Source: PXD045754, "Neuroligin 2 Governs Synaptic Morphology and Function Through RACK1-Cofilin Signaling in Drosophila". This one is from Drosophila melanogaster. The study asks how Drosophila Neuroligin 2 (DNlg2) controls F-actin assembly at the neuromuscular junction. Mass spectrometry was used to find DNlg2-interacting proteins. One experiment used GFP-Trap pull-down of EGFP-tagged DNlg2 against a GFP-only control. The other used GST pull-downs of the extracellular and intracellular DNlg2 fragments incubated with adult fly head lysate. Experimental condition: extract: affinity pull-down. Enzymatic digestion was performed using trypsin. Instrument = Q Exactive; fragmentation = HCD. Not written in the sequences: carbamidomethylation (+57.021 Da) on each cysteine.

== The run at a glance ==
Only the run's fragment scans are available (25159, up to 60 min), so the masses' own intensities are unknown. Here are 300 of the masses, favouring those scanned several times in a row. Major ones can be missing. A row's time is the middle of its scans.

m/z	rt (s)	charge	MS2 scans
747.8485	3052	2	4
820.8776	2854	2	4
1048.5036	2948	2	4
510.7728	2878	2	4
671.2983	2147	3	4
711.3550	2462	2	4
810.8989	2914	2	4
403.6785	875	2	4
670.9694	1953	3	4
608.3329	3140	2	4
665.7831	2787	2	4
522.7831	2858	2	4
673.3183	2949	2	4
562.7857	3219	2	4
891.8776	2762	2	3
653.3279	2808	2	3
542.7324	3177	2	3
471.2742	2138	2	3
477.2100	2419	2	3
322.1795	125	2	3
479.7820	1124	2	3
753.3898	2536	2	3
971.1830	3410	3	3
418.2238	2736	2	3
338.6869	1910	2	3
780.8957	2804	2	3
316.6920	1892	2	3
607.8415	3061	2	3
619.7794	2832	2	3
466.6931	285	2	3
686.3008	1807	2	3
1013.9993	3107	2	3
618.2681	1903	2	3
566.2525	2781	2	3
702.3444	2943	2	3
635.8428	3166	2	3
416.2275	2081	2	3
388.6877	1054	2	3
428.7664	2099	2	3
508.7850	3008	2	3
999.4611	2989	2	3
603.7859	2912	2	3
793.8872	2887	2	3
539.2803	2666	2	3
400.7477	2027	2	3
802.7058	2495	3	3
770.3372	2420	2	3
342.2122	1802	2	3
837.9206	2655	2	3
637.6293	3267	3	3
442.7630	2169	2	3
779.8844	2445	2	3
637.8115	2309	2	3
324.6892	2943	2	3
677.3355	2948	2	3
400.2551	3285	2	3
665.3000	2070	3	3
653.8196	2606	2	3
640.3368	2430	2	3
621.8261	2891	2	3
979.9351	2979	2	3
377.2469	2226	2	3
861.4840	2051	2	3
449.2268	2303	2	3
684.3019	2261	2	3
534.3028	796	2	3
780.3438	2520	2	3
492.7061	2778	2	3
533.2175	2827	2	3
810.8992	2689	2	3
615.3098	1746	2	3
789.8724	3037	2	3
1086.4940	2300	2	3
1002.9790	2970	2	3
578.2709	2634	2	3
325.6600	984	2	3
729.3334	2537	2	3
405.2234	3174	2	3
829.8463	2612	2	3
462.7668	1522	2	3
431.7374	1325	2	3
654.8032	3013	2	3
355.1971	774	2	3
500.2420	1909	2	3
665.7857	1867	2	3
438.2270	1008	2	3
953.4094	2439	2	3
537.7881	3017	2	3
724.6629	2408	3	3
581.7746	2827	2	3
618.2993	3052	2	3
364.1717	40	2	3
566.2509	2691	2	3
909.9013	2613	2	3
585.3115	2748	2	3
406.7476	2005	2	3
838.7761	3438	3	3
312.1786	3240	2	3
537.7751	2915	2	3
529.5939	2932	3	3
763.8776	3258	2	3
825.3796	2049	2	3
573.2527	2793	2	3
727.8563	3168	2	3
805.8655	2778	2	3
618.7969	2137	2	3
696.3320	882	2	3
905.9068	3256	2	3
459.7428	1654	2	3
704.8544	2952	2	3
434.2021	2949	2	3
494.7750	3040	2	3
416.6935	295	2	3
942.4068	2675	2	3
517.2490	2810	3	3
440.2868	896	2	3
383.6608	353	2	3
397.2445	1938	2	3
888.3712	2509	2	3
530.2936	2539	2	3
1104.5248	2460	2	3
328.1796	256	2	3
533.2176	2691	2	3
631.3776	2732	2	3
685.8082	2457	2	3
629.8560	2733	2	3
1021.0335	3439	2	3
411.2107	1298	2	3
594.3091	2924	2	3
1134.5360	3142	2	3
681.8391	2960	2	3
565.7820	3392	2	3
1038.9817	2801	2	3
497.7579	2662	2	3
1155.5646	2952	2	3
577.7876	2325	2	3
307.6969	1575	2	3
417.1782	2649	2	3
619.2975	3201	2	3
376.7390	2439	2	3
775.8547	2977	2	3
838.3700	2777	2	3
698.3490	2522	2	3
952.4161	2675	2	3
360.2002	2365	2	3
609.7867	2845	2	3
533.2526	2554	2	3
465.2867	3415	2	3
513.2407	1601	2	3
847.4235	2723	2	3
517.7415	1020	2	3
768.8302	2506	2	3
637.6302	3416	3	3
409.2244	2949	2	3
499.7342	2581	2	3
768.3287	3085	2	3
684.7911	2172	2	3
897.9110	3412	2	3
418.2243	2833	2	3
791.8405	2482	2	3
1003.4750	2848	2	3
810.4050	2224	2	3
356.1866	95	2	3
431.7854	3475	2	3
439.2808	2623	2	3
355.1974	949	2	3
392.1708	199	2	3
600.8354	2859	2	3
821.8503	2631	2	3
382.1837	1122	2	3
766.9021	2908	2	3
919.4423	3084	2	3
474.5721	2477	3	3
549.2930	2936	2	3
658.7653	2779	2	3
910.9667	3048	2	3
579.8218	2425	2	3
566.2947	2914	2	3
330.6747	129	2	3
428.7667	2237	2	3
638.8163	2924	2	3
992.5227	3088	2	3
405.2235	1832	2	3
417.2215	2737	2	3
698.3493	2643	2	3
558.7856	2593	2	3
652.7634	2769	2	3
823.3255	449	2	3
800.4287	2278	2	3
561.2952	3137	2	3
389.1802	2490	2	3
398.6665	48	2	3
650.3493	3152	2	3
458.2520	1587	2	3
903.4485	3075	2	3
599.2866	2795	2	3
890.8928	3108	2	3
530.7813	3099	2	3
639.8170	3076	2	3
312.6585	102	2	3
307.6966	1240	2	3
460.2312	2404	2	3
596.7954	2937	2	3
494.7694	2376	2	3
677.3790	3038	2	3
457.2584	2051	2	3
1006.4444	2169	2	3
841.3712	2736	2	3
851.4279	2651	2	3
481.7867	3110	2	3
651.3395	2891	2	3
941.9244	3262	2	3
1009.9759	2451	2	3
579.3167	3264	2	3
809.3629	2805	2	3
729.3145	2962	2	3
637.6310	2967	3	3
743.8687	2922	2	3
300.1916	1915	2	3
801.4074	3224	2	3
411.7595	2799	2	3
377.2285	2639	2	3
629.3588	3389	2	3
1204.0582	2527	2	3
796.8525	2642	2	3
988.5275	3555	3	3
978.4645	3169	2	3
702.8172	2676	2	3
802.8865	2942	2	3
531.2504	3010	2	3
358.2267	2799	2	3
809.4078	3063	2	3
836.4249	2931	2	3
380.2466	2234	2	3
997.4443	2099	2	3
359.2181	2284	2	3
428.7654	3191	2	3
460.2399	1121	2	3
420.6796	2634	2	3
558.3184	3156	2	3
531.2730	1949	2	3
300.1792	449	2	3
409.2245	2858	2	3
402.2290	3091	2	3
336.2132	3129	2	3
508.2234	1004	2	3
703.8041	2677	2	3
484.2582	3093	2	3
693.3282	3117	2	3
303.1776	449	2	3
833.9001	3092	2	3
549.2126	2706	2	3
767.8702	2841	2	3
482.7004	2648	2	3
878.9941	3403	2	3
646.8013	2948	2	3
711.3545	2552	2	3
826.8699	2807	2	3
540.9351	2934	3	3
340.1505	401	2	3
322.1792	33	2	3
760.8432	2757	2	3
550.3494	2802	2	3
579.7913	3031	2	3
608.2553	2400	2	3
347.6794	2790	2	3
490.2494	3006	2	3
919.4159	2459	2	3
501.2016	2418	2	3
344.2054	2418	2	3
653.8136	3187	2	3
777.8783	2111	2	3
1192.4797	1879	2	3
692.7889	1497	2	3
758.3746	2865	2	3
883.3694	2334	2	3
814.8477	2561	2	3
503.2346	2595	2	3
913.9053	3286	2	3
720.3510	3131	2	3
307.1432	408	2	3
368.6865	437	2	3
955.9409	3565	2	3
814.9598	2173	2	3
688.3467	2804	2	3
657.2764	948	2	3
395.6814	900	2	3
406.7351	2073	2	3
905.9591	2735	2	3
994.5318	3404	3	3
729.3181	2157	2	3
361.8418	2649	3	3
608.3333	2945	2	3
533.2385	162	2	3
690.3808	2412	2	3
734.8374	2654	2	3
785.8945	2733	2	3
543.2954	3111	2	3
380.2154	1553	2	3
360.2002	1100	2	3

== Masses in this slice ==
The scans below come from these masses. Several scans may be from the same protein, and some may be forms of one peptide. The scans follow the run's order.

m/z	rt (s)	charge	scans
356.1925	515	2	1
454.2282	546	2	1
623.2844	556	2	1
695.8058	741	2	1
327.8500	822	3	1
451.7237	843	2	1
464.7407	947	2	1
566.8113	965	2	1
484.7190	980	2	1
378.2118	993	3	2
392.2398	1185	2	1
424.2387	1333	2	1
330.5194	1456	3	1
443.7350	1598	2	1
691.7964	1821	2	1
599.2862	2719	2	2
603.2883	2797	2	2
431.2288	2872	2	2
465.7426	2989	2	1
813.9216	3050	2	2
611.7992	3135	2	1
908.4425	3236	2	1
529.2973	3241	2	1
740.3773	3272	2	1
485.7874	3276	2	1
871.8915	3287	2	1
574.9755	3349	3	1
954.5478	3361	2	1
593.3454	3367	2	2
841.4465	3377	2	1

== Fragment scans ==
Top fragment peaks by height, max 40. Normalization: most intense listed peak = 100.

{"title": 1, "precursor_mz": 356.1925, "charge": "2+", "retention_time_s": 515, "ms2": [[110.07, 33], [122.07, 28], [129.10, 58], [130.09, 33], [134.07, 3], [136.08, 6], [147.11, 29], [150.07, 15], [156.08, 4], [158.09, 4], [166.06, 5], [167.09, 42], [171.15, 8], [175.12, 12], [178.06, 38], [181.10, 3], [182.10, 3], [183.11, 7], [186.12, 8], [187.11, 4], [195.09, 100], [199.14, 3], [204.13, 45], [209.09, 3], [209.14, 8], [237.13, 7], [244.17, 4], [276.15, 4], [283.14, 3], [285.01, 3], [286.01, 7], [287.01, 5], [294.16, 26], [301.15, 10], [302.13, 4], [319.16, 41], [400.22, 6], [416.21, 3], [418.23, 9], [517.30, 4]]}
Proposed sequence: GHVVDGK, probability 0.99
Assigned peaks:
147.11,y1
204.13,y2
319.16,y3
418.23,y4
517.30,y5
195.09,b2
294.16,b3
283.14,b6++
129.10,y1-H2O
130.09,y1-NH3
186.12,y2-H2O
187.11,y2-NH3
301.15,y3-H2O
400.22,y4-H2O
276.15,b3-H2O
167.09,a2
171.15,int. VV-CO
199.14,int. VV
209.14,int. HV-CO
237.13,int. HV
110.07,immonium H

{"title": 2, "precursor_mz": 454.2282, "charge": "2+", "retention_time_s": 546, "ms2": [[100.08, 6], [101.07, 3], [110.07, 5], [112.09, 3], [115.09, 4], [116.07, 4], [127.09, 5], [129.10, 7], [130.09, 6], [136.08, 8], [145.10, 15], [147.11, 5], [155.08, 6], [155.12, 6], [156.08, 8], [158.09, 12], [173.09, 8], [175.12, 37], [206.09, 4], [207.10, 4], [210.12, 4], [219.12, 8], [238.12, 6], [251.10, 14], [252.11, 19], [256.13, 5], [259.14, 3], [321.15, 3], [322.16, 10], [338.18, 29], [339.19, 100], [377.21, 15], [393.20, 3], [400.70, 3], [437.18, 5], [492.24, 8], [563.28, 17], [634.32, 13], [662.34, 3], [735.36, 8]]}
Proposed sequence: ATTAADTTR, probability 0.99
Assigned peaks:
175.12,y1
377.21,y3
492.24,y4
563.28,y5
634.32,y6
735.36,y7
173.09,b2
158.09,y1-NH3
259.14,y2-NH3
155.08,b2-H2O
256.13,b3-H2O
145.10,a2
112.09,immonium R-NH3

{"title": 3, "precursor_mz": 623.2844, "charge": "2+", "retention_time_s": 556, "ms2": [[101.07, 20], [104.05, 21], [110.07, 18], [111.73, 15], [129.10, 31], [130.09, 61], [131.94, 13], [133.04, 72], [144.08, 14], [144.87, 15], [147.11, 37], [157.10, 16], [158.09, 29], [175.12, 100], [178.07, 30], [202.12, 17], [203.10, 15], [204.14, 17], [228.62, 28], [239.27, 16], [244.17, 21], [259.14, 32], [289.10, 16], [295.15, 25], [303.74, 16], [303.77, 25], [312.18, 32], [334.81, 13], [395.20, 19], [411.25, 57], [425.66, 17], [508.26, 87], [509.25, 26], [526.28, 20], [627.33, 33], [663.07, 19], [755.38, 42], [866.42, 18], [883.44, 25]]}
Proposed sequence: TTCQQTDVHR, probability 0.99
Assigned peaks:
175.12,y1
312.18,y2
411.25,y3
526.28,y4
627.33,y5
755.38,y6
883.44,y7
203.10,b2
158.09,y1-NH3
295.15,y2-NH3
508.26,y4-H2O
509.25,y4-NH3
866.42,y7-NH3
289.10,int. CQ
101.07,immonium Q
110.07,immonium H
133.04,immonium C(cam)

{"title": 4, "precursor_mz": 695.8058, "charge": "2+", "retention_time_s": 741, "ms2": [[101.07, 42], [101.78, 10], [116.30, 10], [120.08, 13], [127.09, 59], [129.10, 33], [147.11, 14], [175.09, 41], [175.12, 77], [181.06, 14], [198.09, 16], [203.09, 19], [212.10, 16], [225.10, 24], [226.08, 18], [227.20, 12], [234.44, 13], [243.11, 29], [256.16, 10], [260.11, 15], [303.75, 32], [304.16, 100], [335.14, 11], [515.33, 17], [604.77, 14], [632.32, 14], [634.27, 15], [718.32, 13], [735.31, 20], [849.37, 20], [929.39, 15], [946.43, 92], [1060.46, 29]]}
Proposed sequence: AMQNPNTTNDER, probability 0.99
Assigned peaks:
175.12,y1
304.16,y2
634.27,y5
735.31,y6
849.37,y7
946.43,y8
1060.46,y9
203.09,b2
929.39,y8-NH3
175.09,a2
212.10,int. NP
243.11,int. QN
260.11,int. MQ
101.07,immonium Q

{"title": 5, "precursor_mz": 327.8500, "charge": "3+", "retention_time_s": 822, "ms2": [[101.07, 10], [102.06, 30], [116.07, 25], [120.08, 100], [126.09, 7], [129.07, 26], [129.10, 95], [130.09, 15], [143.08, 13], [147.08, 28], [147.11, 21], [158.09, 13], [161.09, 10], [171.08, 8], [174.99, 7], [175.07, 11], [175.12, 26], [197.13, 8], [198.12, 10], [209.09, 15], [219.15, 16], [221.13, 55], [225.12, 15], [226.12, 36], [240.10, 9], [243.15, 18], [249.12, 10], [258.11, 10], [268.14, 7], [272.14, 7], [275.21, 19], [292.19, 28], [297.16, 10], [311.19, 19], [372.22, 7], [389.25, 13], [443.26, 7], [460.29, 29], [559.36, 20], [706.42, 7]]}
Proposed sequence: SSTFVANKK, probability 0.99
Assigned peaks:
147.11,y1
275.21,y2
389.25,y3
460.29,y4
559.36,y5
706.42,y6
175.07,b2
129.10,y1-H2O
130.09,y1-NH3
372.22,y3-NH3
443.26,y4-NH3
258.11,b3-H2O
147.08,a2
120.08,immonium F

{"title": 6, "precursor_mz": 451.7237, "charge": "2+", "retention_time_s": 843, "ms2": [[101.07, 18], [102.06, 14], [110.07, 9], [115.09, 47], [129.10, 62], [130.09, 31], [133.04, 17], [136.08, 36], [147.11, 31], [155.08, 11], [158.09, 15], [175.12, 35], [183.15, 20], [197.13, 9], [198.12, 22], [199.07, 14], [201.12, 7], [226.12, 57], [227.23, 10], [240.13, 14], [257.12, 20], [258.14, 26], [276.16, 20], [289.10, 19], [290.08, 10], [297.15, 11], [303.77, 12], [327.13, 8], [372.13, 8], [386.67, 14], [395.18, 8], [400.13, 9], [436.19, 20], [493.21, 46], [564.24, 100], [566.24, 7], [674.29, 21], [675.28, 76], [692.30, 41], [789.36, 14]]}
Proposed sequence: LPQAGCEK, probability 0.99
Assigned peaks:
147.11,y1
276.16,y2
436.19,y3
493.21,y4
564.24,y5
692.30,y6
789.36,y7
395.18,y7++
129.10,y1-H2O
130.09,y1-NH3
258.14,y2-H2O
674.29,y6-H2O
675.28,y6-NH3
386.67,y7-NH3++
183.15,a2
198.12,int. PQ-CO
226.12,int. PQ
257.12,int. QAG
289.10,int. AGC
290.08,int. CE
297.15,int. PQA
101.07,immonium Q
102.06,immonium E
133.04,immonium C(cam)

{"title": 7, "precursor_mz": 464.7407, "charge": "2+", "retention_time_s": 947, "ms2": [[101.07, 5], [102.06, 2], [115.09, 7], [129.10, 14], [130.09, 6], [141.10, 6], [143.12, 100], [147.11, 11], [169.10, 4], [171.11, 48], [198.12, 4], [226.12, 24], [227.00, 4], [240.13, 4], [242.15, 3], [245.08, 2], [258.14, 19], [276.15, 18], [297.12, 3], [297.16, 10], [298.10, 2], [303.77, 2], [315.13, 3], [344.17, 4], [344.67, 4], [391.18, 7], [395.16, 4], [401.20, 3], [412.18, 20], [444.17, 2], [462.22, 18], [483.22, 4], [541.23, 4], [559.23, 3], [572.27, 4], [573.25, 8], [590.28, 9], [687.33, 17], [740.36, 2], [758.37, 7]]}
Proposed sequence: GIAPQADEK, probability 0.99
Assigned peaks:
147.11,y1
276.15,y2
391.18,y3
462.22,y4
590.28,y5
687.33,y6
344.17,y6++
758.37,y7
171.11,b2
242.15,b3
129.10,y1-H2O
130.09,y1-NH3
258.14,y2-H2O
572.27,y5-H2O
573.25,y5-NH3
740.36,y7-H2O
143.12,a2
141.10,int. AP-CO
169.10,int. AP
198.12,int. PQ-CO
226.12,int. PQ
245.08,int. DE
297.16,int. APQ
315.13,int. QAD
412.18,int. PQAD
541.23,int. PQADE
101.07,immonium Q
102.06,immonium E

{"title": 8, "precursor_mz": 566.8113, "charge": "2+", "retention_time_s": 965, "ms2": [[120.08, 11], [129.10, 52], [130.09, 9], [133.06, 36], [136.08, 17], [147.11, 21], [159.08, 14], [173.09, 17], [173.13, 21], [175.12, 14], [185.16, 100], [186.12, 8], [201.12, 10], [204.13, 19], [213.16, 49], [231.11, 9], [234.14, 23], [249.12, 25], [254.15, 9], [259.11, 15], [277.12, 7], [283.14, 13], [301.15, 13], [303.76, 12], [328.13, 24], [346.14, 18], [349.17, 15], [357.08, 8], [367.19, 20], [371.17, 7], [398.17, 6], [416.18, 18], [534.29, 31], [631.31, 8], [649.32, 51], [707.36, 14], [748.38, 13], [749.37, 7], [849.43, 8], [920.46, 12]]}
Proposed sequence: LVATVDGKDSK, probability 0.99
Assigned peaks:
147.11,y1
234.14,y2
349.17,y3
534.29,y5
649.32,y6
748.38,y7
849.43,y8
920.46,y9
213.16,b2
129.10,y1-H2O
130.09,y1-NH3
631.31,y6-H2O
185.16,a2
173.09,int. AT
173.13,int. TV-CO
186.12,int. GK
201.12,int. TV
301.15,int. DGK
416.18,int. DGKD

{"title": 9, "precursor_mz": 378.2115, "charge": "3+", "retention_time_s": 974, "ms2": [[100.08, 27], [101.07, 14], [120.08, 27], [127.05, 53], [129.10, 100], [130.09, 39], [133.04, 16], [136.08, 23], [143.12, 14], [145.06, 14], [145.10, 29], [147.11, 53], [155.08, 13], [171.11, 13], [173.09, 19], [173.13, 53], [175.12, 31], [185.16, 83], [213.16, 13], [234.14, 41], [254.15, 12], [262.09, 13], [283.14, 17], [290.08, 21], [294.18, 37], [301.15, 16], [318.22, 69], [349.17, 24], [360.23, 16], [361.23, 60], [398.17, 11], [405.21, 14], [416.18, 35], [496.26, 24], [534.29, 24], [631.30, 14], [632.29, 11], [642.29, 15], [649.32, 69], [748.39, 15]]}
The same neutral mass as scan 8, in a different charge state and at about the same time. The peaks in common include scan 8's b2, y1, y2, y3, y5, y6 and y7.
Proposed sequence: LVATVDGKDSK, probability 0.99
Assigned peaks:
147.11,y1
234.14,y2
349.17,y3
534.29,y5
649.32,y6
748.39,y7
213.16,b2
129.10,y1-H2O
130.09,y1-NH3
631.30,y6-H2O
632.29,y6-NH3
185.16,a2
301.15,int. DGK
416.18,int. DGKD

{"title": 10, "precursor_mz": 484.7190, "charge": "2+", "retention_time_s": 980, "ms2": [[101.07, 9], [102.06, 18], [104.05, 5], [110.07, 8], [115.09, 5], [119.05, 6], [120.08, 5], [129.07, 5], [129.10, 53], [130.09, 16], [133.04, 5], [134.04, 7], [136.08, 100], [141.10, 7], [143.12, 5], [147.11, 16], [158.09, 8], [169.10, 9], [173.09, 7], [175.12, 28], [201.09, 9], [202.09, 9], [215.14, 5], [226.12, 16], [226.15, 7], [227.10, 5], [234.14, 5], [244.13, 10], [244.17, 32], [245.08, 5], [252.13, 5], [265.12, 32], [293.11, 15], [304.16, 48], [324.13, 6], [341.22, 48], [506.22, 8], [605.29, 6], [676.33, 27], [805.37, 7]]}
Proposed sequence: YEAVSDER, probability 0.99
Assigned peaks:
175.12,y1
304.16,y2
506.22,y4
605.29,y5
676.33,y6
805.37,y7
293.11,b2
158.09,y1-NH3
265.12,a2
173.09,int. EA-CO
201.09,int. EA
245.08,int. DE
102.06,immonium E
136.08,immonium Y

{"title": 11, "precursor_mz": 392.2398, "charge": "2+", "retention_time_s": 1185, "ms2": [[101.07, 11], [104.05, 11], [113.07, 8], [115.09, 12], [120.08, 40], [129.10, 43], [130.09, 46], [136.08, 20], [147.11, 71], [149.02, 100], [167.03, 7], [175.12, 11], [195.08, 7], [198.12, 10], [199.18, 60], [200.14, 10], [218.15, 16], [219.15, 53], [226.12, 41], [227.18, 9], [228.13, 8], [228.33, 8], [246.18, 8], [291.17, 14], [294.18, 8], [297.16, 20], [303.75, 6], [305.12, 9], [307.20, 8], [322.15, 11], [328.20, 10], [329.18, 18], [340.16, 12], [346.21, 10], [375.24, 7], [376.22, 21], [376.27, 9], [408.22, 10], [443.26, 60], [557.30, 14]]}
Proposed sequence: LLNPQAK, probability 0.99
Assigned peaks:
147.11,y1
218.15,y2
346.21,y3
443.26,y4
557.30,y5
227.18,b2
129.10,y1-H2O
130.09,y1-NH3
200.14,y2-H2O
328.20,y3-H2O
329.18,y3-NH3
199.18,a2
297.16,int. PQA
340.16,int. NPQ
101.07,immonium Q

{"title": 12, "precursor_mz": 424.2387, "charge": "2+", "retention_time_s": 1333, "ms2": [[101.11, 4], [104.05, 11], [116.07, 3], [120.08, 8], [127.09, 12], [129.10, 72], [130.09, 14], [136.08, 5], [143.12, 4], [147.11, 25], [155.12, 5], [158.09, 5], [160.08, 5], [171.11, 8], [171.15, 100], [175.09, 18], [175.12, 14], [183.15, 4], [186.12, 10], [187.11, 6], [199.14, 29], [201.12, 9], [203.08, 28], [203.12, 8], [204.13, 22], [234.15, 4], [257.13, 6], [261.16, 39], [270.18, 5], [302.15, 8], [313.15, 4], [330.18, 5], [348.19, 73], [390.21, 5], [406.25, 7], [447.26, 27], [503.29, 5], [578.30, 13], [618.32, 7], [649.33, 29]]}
Proposed sequence: VVAMVSGGK, probability 0.99
Assigned peaks:
147.11,y1
204.13,y2
261.16,y3
348.19,y4
447.26,y5
578.30,y6
649.33,y7
199.14,b2
270.18,b3
129.10,y1-H2O
130.09,y1-NH3
186.12,y2-H2O
187.11,y2-NH3
330.18,y4-H2O
171.15,a2
143.12,int. VA-CO
171.11,int. VA
175.09,int. AM-CO
203.08,int. AM
302.15,int. VAM
101.11,immonium K
104.05,immonium M

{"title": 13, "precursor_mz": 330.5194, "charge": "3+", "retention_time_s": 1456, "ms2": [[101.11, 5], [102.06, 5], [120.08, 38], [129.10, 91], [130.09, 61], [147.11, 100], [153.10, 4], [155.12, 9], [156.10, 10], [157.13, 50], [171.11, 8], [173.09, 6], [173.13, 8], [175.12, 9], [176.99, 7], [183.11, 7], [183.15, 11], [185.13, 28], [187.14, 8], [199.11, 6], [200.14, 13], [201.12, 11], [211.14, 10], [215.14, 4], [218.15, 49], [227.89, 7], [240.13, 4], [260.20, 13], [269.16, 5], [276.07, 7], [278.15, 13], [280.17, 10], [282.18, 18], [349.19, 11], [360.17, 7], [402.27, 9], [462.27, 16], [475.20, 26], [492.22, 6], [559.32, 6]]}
Proposed sequence: KACDIALAK, probability 0.99
Assigned peaks:
147.11,y1
218.15,y2
402.27,y4
200.14,b2
360.17,b3
475.20,b4
129.10,y1-H2O
130.09,y1-NH3
201.12,y2-NH3
183.11,b2-NH3
101.11,a1
157.13,int. IA-CO
185.13,int. IA
276.07,int. CD

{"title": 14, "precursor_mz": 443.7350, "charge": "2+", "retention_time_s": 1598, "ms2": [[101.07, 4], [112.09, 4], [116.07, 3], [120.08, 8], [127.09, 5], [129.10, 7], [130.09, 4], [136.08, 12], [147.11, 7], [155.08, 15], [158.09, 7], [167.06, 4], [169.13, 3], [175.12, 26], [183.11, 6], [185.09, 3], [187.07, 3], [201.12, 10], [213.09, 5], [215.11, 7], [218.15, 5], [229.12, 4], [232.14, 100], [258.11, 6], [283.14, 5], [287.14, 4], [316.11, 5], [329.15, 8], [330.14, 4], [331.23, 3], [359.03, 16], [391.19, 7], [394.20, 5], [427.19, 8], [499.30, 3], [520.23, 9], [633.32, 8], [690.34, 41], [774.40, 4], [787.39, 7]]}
Proposed sequence: VPGLETDR, probability 0.99
Assigned peaks:
175.12,y1
391.19,y3
520.23,y4
633.32,y5
690.34,y6
787.39,y7
394.20,y7++
158.09,y1-NH3
169.13,a2
112.09,immonium R-NH3

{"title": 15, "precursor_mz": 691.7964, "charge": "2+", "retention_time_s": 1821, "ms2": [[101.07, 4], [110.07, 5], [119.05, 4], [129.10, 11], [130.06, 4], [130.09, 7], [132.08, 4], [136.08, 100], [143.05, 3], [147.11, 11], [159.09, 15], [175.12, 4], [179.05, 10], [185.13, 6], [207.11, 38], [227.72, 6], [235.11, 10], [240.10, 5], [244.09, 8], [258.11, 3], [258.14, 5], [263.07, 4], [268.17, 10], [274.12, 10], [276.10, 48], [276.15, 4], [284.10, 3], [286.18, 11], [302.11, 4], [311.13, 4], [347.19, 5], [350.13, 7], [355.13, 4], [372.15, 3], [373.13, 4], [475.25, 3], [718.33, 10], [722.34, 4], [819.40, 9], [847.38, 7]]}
Proposed sequence: YADWENEQAEK, probability 0.99
Assigned peaks:
147.11,y1
276.15,y2
347.19,y3
475.25,y4
718.33,y6
847.38,y7
235.11,b2
350.13,b3
129.10,y1-H2O
130.09,y1-NH3
258.14,y2-H2O
207.11,a2
240.10,int. EQ-H2O
244.09,int. EN
258.11,int. EQ
274.12,int. DW-CO
302.11,int. DW
372.15,int. NEQ
373.13,int. ENE
101.07,immonium Q
136.08,immonium Y
159.09,immonium W

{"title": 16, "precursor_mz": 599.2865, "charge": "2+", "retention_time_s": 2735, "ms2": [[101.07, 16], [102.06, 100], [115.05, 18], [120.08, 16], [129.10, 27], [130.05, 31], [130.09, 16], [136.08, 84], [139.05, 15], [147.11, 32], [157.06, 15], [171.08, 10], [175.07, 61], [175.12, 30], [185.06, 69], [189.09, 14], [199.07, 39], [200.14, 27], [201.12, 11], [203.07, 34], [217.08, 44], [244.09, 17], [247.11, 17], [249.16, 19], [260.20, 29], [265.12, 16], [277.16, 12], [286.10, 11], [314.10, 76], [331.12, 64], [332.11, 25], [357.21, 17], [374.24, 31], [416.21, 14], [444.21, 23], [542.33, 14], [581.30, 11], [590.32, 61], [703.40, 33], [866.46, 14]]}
Proposed sequence: DSEYISENIK, probability 0.99
Assigned peaks:
147.11,y1
260.20,y2
374.24,y3
590.32,y5
703.40,y6
866.46,y7
203.07,b2
332.11,b3
129.10,y1-H2O
130.09,y1-NH3
357.21,y3-NH3
185.06,b2-H2O
314.10,b3-H2O
175.07,a2
189.09,int. SE-CO
199.07,int. SE-H2O
201.12,int. IS
217.08,int. SE
244.09,int. EN
249.16,int. YI-CO
277.16,int. YI
331.12,int. SEN
444.21,int. ISEN
102.06,immonium E
136.08,immonium Y

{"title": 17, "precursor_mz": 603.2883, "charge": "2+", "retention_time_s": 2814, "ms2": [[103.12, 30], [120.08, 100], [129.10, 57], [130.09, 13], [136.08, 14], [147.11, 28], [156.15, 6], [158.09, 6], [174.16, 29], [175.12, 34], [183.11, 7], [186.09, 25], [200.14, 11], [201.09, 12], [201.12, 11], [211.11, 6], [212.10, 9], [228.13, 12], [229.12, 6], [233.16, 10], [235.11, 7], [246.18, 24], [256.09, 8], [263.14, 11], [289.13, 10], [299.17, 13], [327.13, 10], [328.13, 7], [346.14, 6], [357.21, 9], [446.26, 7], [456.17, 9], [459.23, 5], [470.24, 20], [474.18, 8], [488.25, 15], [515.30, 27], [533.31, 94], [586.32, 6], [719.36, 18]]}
Proposed sequence: [-17.0265]-QDFIDGTAEVK, probability 0.90
Assigned peaks:
147.11,y1
246.18,y2
446.26,y4
719.36,y7
129.10,y1-H2O
130.09,y1-NH3
357.21,y3-H2O
586.32,y6-H2O
346.14,a3
120.08,immonium F

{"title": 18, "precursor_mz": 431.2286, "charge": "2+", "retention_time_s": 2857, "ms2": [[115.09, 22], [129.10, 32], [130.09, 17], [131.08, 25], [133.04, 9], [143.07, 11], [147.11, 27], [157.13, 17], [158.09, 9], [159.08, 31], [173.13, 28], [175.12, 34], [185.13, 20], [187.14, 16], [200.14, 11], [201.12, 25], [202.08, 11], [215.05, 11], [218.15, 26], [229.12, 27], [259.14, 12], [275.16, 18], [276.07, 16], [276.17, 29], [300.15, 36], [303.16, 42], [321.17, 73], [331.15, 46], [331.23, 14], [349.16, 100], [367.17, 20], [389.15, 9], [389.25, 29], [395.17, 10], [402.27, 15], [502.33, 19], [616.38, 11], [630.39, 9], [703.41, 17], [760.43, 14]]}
Against scan 13, this peptide measures about 128.09 Da lighter. The peaks in common include scan 13's y1, y2 and y4.
Proposed sequence: ACDIALAK, probability 0.90
Assigned peaks:
147.11,y1
218.15,y2
331.23,y3
402.27,y4
630.39,y6
129.10,y1-H2O
130.09,y1-NH3
200.14,y2-H2O
201.12,y2-NH3
133.04,immonium C(cam)
Probably mixed in: TGSNLITR (2+), giving b2 159.08, y1 175.12, y2 276.17, y3 389.25, y4 502.33, y5 616.38, y6 703.41, y7 760.43

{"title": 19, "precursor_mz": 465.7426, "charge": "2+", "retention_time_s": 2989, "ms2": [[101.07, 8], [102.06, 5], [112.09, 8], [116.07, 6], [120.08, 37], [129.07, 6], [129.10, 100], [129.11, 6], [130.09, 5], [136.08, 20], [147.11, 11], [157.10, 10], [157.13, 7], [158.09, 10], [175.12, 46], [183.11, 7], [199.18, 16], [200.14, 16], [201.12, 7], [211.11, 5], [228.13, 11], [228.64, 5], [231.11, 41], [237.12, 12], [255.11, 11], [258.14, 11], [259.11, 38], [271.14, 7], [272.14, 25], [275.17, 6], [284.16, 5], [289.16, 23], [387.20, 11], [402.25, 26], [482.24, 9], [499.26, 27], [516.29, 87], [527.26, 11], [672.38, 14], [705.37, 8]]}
Proposed sequence: [-17.0265]-QFGVNLNR, probability 0.99
Assigned peaks:
175.12,y1
289.16,y2
402.25,y3
516.29,y4
672.38,y6
259.11,b2
158.09,y1-NH3
272.14,y2-NH3
499.26,y4-NH3
231.11,a2
129.10,int. GV-CO
157.10,int. GV
200.14,int. NL-CO
228.13,int. NL
271.14,int. GVN
101.07,immonium Q
112.09,immonium R-NH3
120.08,immonium F
129.11,immonium R

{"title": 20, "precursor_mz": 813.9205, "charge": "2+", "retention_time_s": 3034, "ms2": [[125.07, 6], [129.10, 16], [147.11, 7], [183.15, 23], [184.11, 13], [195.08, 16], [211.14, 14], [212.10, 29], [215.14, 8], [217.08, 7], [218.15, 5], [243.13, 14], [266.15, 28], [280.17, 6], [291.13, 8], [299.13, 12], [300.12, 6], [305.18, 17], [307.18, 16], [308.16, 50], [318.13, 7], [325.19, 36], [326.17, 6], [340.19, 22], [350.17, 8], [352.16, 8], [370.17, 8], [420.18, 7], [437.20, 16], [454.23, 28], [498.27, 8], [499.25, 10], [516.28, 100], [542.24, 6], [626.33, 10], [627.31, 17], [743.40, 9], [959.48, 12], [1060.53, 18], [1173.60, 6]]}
Proposed sequence: NPIEITSEVQPNSAK, probability 0.99
Assigned peaks:
147.11,y1
218.15,y2
305.18,y3
516.28,y5
743.40,y7
959.48,y9
1060.53,y10
212.10,b2
325.19,b3
454.23,b4
129.10,y1-H2O
498.27,y5-H2O
499.25,y5-NH3
626.33,y6-H2O
627.31,y6-NH3
195.08,b2-NH3
307.18,b3-H2O
308.16,b3-NH3
437.20,b4-NH3
184.11,a2
183.15,int. PI-CO
211.14,int. PI
215.14,int. IT
217.08,int. SE
243.13,int. IE
299.13,int. PNS
300.12,int. TSE-H2O
318.13,int. TSE
340.19,int. PIE
370.17,int. PNSA

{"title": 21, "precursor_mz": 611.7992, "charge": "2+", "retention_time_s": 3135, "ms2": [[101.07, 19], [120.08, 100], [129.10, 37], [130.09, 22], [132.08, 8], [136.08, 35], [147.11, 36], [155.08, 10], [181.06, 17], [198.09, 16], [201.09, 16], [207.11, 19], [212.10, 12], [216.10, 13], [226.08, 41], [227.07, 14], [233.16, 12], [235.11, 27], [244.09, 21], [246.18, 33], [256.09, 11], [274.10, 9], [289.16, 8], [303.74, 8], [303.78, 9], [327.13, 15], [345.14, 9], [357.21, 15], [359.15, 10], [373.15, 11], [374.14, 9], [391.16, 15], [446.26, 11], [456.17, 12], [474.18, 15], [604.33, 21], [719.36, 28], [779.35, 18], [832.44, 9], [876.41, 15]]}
Against scan 17, this peptide measures about 17.02 Da heavier. The peaks in common include that scan's y1, y2, y4 and y7.
Proposed sequence: QDFIDGTAEVK, probability 0.99
Assigned peaks:
147.11,y1
246.18,y2
446.26,y4
604.33,y6
719.36,y7
832.44,y8
244.09,b2
391.16,b3
129.10,y1-H2O
130.09,y1-NH3
357.21,y3-H2O
226.08,b2-H2O
227.07,b2-NH3
373.15,b3-H2O
374.14,b3-NH3
101.07,a1
216.10,a2
201.09,int. AE
256.09,int. DGT-H2O
274.10,int. DGT
345.14,int. DGTA
359.15,int. GTAE
120.08,immonium F

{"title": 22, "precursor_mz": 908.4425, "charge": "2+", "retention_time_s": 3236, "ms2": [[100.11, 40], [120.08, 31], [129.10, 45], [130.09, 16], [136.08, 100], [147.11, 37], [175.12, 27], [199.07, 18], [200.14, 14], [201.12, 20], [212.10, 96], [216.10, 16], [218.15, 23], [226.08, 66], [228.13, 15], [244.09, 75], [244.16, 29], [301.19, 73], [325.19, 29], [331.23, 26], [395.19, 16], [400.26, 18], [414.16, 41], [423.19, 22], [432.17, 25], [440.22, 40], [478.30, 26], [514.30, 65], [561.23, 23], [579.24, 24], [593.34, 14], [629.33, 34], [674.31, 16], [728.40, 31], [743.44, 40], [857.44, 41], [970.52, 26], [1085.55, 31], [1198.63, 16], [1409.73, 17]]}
Proposed sequence: ENYPNLDIEVDGGVGPK, probability 0.99
Assigned peaks:
147.11,y1
244.16,y2
301.19,y3
400.26,y4
514.30,y6
629.33,y7
728.40,y8
857.44,y9
970.52,y10
1085.55,y11
1198.63,y12
1409.73,y14
244.09,b2
129.10,y1-H2O
130.09,y1-NH3
226.08,b2-H2O
216.10,a2
200.14,int. NL-CO
212.10,int. PN
228.13,int. NL
325.19,int. PNL
440.22,int. PNLD
136.08,immonium Y

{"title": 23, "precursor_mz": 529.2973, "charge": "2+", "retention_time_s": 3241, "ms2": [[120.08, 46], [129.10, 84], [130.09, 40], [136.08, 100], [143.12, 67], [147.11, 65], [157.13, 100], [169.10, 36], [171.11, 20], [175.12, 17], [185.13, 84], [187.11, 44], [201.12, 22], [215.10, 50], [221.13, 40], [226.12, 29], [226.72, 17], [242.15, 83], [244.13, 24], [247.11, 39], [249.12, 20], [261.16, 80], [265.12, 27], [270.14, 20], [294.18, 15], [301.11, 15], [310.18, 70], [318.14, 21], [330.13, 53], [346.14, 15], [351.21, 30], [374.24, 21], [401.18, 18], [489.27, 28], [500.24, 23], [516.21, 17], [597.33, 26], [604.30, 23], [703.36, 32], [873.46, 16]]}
Proposed sequence: IAGIVDDINK, probability 0.99
Assigned peaks:
147.11,y1
261.16,y2
374.24,y3
489.27,y4
604.30,y5
703.36,y6
873.46,y8
185.13,b2
242.15,b3
129.10,y1-H2O
130.09,y1-NH3
244.13,y2-NH3
157.13,a2
330.13,int. VDD

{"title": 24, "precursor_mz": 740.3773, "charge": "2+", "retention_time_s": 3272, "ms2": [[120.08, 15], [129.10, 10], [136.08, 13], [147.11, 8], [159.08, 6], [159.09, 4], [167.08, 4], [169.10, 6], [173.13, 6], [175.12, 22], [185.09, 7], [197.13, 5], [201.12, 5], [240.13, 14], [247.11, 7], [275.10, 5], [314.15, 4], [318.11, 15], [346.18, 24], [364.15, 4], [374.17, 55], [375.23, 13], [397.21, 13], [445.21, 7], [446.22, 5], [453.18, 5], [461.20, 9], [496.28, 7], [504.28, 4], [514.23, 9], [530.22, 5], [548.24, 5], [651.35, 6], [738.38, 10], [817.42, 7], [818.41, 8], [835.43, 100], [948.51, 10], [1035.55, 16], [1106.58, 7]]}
Proposed sequence: [-17.0265]-QYVASLPSFESIR, probability 0.99
Assigned peaks:
175.12,y1
375.23,y3
504.28,y4
651.35,y5
738.38,y6
835.43,y7
948.51,y8
1035.55,y9
1106.58,y10
275.10,b2
374.17,b3
445.21,b4
817.42,y7-H2O
818.41,y7-NH3
514.23,b5-H2O
247.11,a2
346.18,a3
159.08,int. AS
167.08,int. PS-H2O
173.13,int. SL-CO
185.09,int. PS
201.12,int. SL
364.15,int. SFE
461.20,int. PSFE
548.24,int. PSFES
120.08,immonium F
136.08,immonium Y

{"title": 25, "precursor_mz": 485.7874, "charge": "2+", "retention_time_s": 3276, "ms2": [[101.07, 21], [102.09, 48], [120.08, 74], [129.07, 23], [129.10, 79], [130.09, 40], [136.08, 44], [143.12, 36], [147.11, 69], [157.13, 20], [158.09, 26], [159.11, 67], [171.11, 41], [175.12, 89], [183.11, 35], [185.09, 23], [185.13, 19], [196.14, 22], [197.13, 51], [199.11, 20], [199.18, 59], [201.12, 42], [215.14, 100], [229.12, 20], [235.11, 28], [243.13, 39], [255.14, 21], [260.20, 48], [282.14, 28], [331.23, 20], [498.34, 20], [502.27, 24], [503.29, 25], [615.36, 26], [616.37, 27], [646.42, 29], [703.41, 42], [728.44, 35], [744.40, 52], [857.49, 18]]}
Proposed sequence: IELLAQQR, probability 0.90
Assigned peaks:
175.12,y1
502.27,y4
615.36,y5
728.44,y6
857.49,y7
243.13,b2
158.09,y1-NH3
215.14,a2
101.07,immonium Q

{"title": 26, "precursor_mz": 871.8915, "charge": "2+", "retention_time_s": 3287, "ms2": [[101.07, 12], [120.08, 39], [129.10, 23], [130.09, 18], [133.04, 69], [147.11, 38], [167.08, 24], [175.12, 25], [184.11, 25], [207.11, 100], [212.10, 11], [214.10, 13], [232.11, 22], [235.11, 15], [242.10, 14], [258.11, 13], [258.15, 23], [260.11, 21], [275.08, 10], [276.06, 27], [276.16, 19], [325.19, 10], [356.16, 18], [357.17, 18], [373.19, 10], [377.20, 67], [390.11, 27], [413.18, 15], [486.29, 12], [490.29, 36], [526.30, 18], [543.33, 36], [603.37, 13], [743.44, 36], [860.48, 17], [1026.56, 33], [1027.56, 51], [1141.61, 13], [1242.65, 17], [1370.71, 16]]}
Proposed sequence: SFCDNCVEQIITEK, probability 0.99
Assigned peaks:
147.11,y1
276.16,y2
377.20,y3
490.29,y4
603.37,y5
860.48,y7
235.11,b2
129.10,y1-H2O
130.09,y1-NH3
258.15,y2-H2O
207.11,a2
390.11,int. CDN
101.07,immonium Q
120.08,immonium F
133.04,immonium C(cam)
Probably mixed in: QMLGATNPADSLPGTIR (2+), giving y1 175.12, b2 260.11, b3 373.19, y5 543.33, y7 743.44, y10 1026.56

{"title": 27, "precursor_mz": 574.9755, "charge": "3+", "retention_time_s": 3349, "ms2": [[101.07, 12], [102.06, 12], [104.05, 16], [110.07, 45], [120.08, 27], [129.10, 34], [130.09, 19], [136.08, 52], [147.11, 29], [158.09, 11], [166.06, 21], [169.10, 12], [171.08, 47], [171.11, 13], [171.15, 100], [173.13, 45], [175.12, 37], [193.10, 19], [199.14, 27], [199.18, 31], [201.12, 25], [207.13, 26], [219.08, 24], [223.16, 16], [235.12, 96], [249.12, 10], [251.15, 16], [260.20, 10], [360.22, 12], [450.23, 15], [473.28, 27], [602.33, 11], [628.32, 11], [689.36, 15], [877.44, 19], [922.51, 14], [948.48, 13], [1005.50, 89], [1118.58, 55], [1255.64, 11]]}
Proposed sequence: VVATPHLGASTSEAQVR, probability 0.99
Assigned peaks:
175.12,y1
473.28,y4
602.33,y5
689.36,y6
877.44,y8
948.48,y9
1005.50,y10
1118.58,y11
1255.64,y12
628.32,y12++
199.14,b2
158.09,y1-NH3
171.15,a2
171.11,int. VA
207.13,int. PH-CO
223.16,int. HL-CO
235.12,int. PH
251.15,int. HL
101.07,immonium Q
102.06,immonium E
110.07,immonium H

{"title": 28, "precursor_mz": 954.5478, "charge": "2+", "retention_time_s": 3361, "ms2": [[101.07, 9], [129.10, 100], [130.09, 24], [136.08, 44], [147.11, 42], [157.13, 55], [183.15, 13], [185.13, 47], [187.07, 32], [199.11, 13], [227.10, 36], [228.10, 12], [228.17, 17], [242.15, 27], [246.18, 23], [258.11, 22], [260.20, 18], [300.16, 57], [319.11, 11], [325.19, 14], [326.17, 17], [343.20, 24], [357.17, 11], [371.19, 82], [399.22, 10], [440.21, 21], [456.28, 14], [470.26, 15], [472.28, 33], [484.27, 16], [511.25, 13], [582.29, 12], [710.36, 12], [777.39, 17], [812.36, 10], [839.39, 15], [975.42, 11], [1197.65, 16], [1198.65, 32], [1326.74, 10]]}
Proposed sequence: AIGEIVKPINDAAQEVIK, probability 0.90
Assigned peaks:
147.11,y1
260.20,y2
1197.65,y11
185.13,b2
242.15,b3
371.19,b4
484.27,b5
129.10,y1-H2O
130.09,y1-NH3
157.13,a2
343.20,a4
456.28,a5
258.11,int. DAA
300.16,int. IGE
325.19,int. PIN
357.17,int. QEV
399.22,int. GEIV
440.21,int. PIND
470.26,int. QEVI
511.25,int. PINDA
582.29,int. PINDAA
101.07,immonium Q

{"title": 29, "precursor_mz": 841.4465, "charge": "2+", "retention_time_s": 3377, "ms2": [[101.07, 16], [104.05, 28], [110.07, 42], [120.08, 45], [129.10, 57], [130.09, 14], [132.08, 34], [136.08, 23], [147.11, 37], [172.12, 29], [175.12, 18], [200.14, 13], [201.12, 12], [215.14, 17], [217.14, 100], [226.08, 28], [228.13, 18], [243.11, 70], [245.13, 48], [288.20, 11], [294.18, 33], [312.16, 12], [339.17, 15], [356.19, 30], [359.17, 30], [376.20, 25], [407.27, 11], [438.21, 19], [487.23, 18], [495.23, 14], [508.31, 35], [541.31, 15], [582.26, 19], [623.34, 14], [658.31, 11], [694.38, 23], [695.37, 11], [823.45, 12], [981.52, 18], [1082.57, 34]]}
Proposed sequence: MLNQITSSLADTLFK, probability 0.99
Assigned peaks:
147.11,y1
294.18,y2
407.27,y3
508.31,y4
623.34,y5
694.38,y6
981.52,y9
1082.57,y10
245.13,b2
359.17,b3
487.23,b4
129.10,y1-H2O
130.09,y1-NH3
217.14,a2
200.14,int. LN-CO
201.12,int. SL
215.14,int. IT
228.13,int. LN
243.11,int. NQ
356.19,int. LNQ
101.07,immonium Q
104.05,immonium M
120.08,immonium F

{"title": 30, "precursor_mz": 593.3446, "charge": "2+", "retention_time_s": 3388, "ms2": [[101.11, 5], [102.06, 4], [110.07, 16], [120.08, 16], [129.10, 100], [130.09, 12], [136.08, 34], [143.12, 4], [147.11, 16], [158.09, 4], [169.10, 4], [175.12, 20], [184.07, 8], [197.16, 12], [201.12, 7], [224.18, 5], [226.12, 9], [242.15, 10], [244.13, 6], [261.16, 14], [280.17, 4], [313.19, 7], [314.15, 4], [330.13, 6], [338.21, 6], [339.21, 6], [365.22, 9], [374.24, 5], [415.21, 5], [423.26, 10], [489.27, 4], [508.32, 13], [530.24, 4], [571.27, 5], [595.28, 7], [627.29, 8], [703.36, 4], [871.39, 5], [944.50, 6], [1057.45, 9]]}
Against scan 23, this peptide measures about 128.09 Da heavier. Recurring here: that scan's y1, y2, y3, y4 and y6.
Proposed sequence: KIAGIVDDINK, probability 0.99
Assigned peaks:
147.11,y1
261.16,y2
374.24,y3
489.27,y4
703.36,y6
944.50,y9
129.10,y1-H2O
130.09,y1-NH3
244.13,y2-NH3
224.18,b2-H2O
101.11,a1

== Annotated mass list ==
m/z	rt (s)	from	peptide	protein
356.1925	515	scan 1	GHVVDGK	apolpp
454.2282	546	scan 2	ATTAADTTR	Mal-A6
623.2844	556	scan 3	TTCQQTDVHR	whd
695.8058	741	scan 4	AMQNPNTTNDER	whd
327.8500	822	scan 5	SSTFVANKK	apolpp
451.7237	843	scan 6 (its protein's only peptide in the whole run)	LPQAGCEK	Ranbp16 (rests on one peptide)
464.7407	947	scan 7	GIAPQADEK	apolpp
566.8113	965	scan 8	LVATVDGKDSK	apolpp
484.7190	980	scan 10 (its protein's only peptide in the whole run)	YEAVSDER	AlaRS (rests on one peptide)
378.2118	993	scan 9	LVATVDGKDSK	apolpp
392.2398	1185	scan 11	LLNPQAK	Mal-A6
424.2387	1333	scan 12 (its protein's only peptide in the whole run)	VVAMVSGGK	Dph6 (rests on one peptide)
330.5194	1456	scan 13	KACDIALAK	apolpp
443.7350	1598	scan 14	VPGLETDR	whd
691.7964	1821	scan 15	YADWENEQAEK	Uncharacterized protein, isoform A (Q9XZ32)
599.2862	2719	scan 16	DSEYISENIK	apolpp
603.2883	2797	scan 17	[-17.0265]-QDFIDGTAEVK	apolpp
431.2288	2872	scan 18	ACDIALAK	apolpp
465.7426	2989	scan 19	[-17.0265]-QFGVNLNR	RpS11
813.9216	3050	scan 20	NPIEITSEVQPNSAK	apolpp
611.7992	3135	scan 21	QDFIDGTAEVK	apolpp
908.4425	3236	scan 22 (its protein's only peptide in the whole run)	ENYPNLDIEVDGGVGPK	Rpe (rests on one peptide)
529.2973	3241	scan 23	IAGIVDDINK	apolpp
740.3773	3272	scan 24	[-17.0265]-QYVASLPSFESIR	apolpp
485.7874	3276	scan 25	IELLAQQR	Shmt
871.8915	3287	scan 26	SFCDNCVEQIITEK	apolpp
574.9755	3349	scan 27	VVATPHLGASTSEAQVR	Phgdh
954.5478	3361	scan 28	AIGEIVKPINDAAQEVIK	apolpp
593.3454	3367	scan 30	KIAGIVDDINK	apolpp
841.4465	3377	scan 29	MLNQITSSLADTLFK	apolpp

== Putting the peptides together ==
- Scans 1, 5, 7, 8, 9, 13, 16, 17, 18, 20, 21, 23, 24, 26, 28, 29 and 30: 15 peptides of Apolipophorins (apolpp, Q9V496). These scans cover residues 2350-2364, 2370-2380, 2434-2443, 2504-2514, 2592-2609, 2624-2636, 2788-2794, 2992-3000, 3137-3150, 3165-3173, 3250-3260, 3300-3314 and 3339-3347 of its 3351 residues.
- Scans 2 and 11: 2 peptides of alpha-glucosidase (Mal-A6, A1Z7F1). These scans cover residues 33-41 and 570-576 of its 601 residues.
- Scans 3, 4 and 14: 3 peptides of carnitine O-palmitoyltransferase (whd, Q9V3K9). These scans cover residues 316-323, 615-626 and 737-746 of its 782 residues.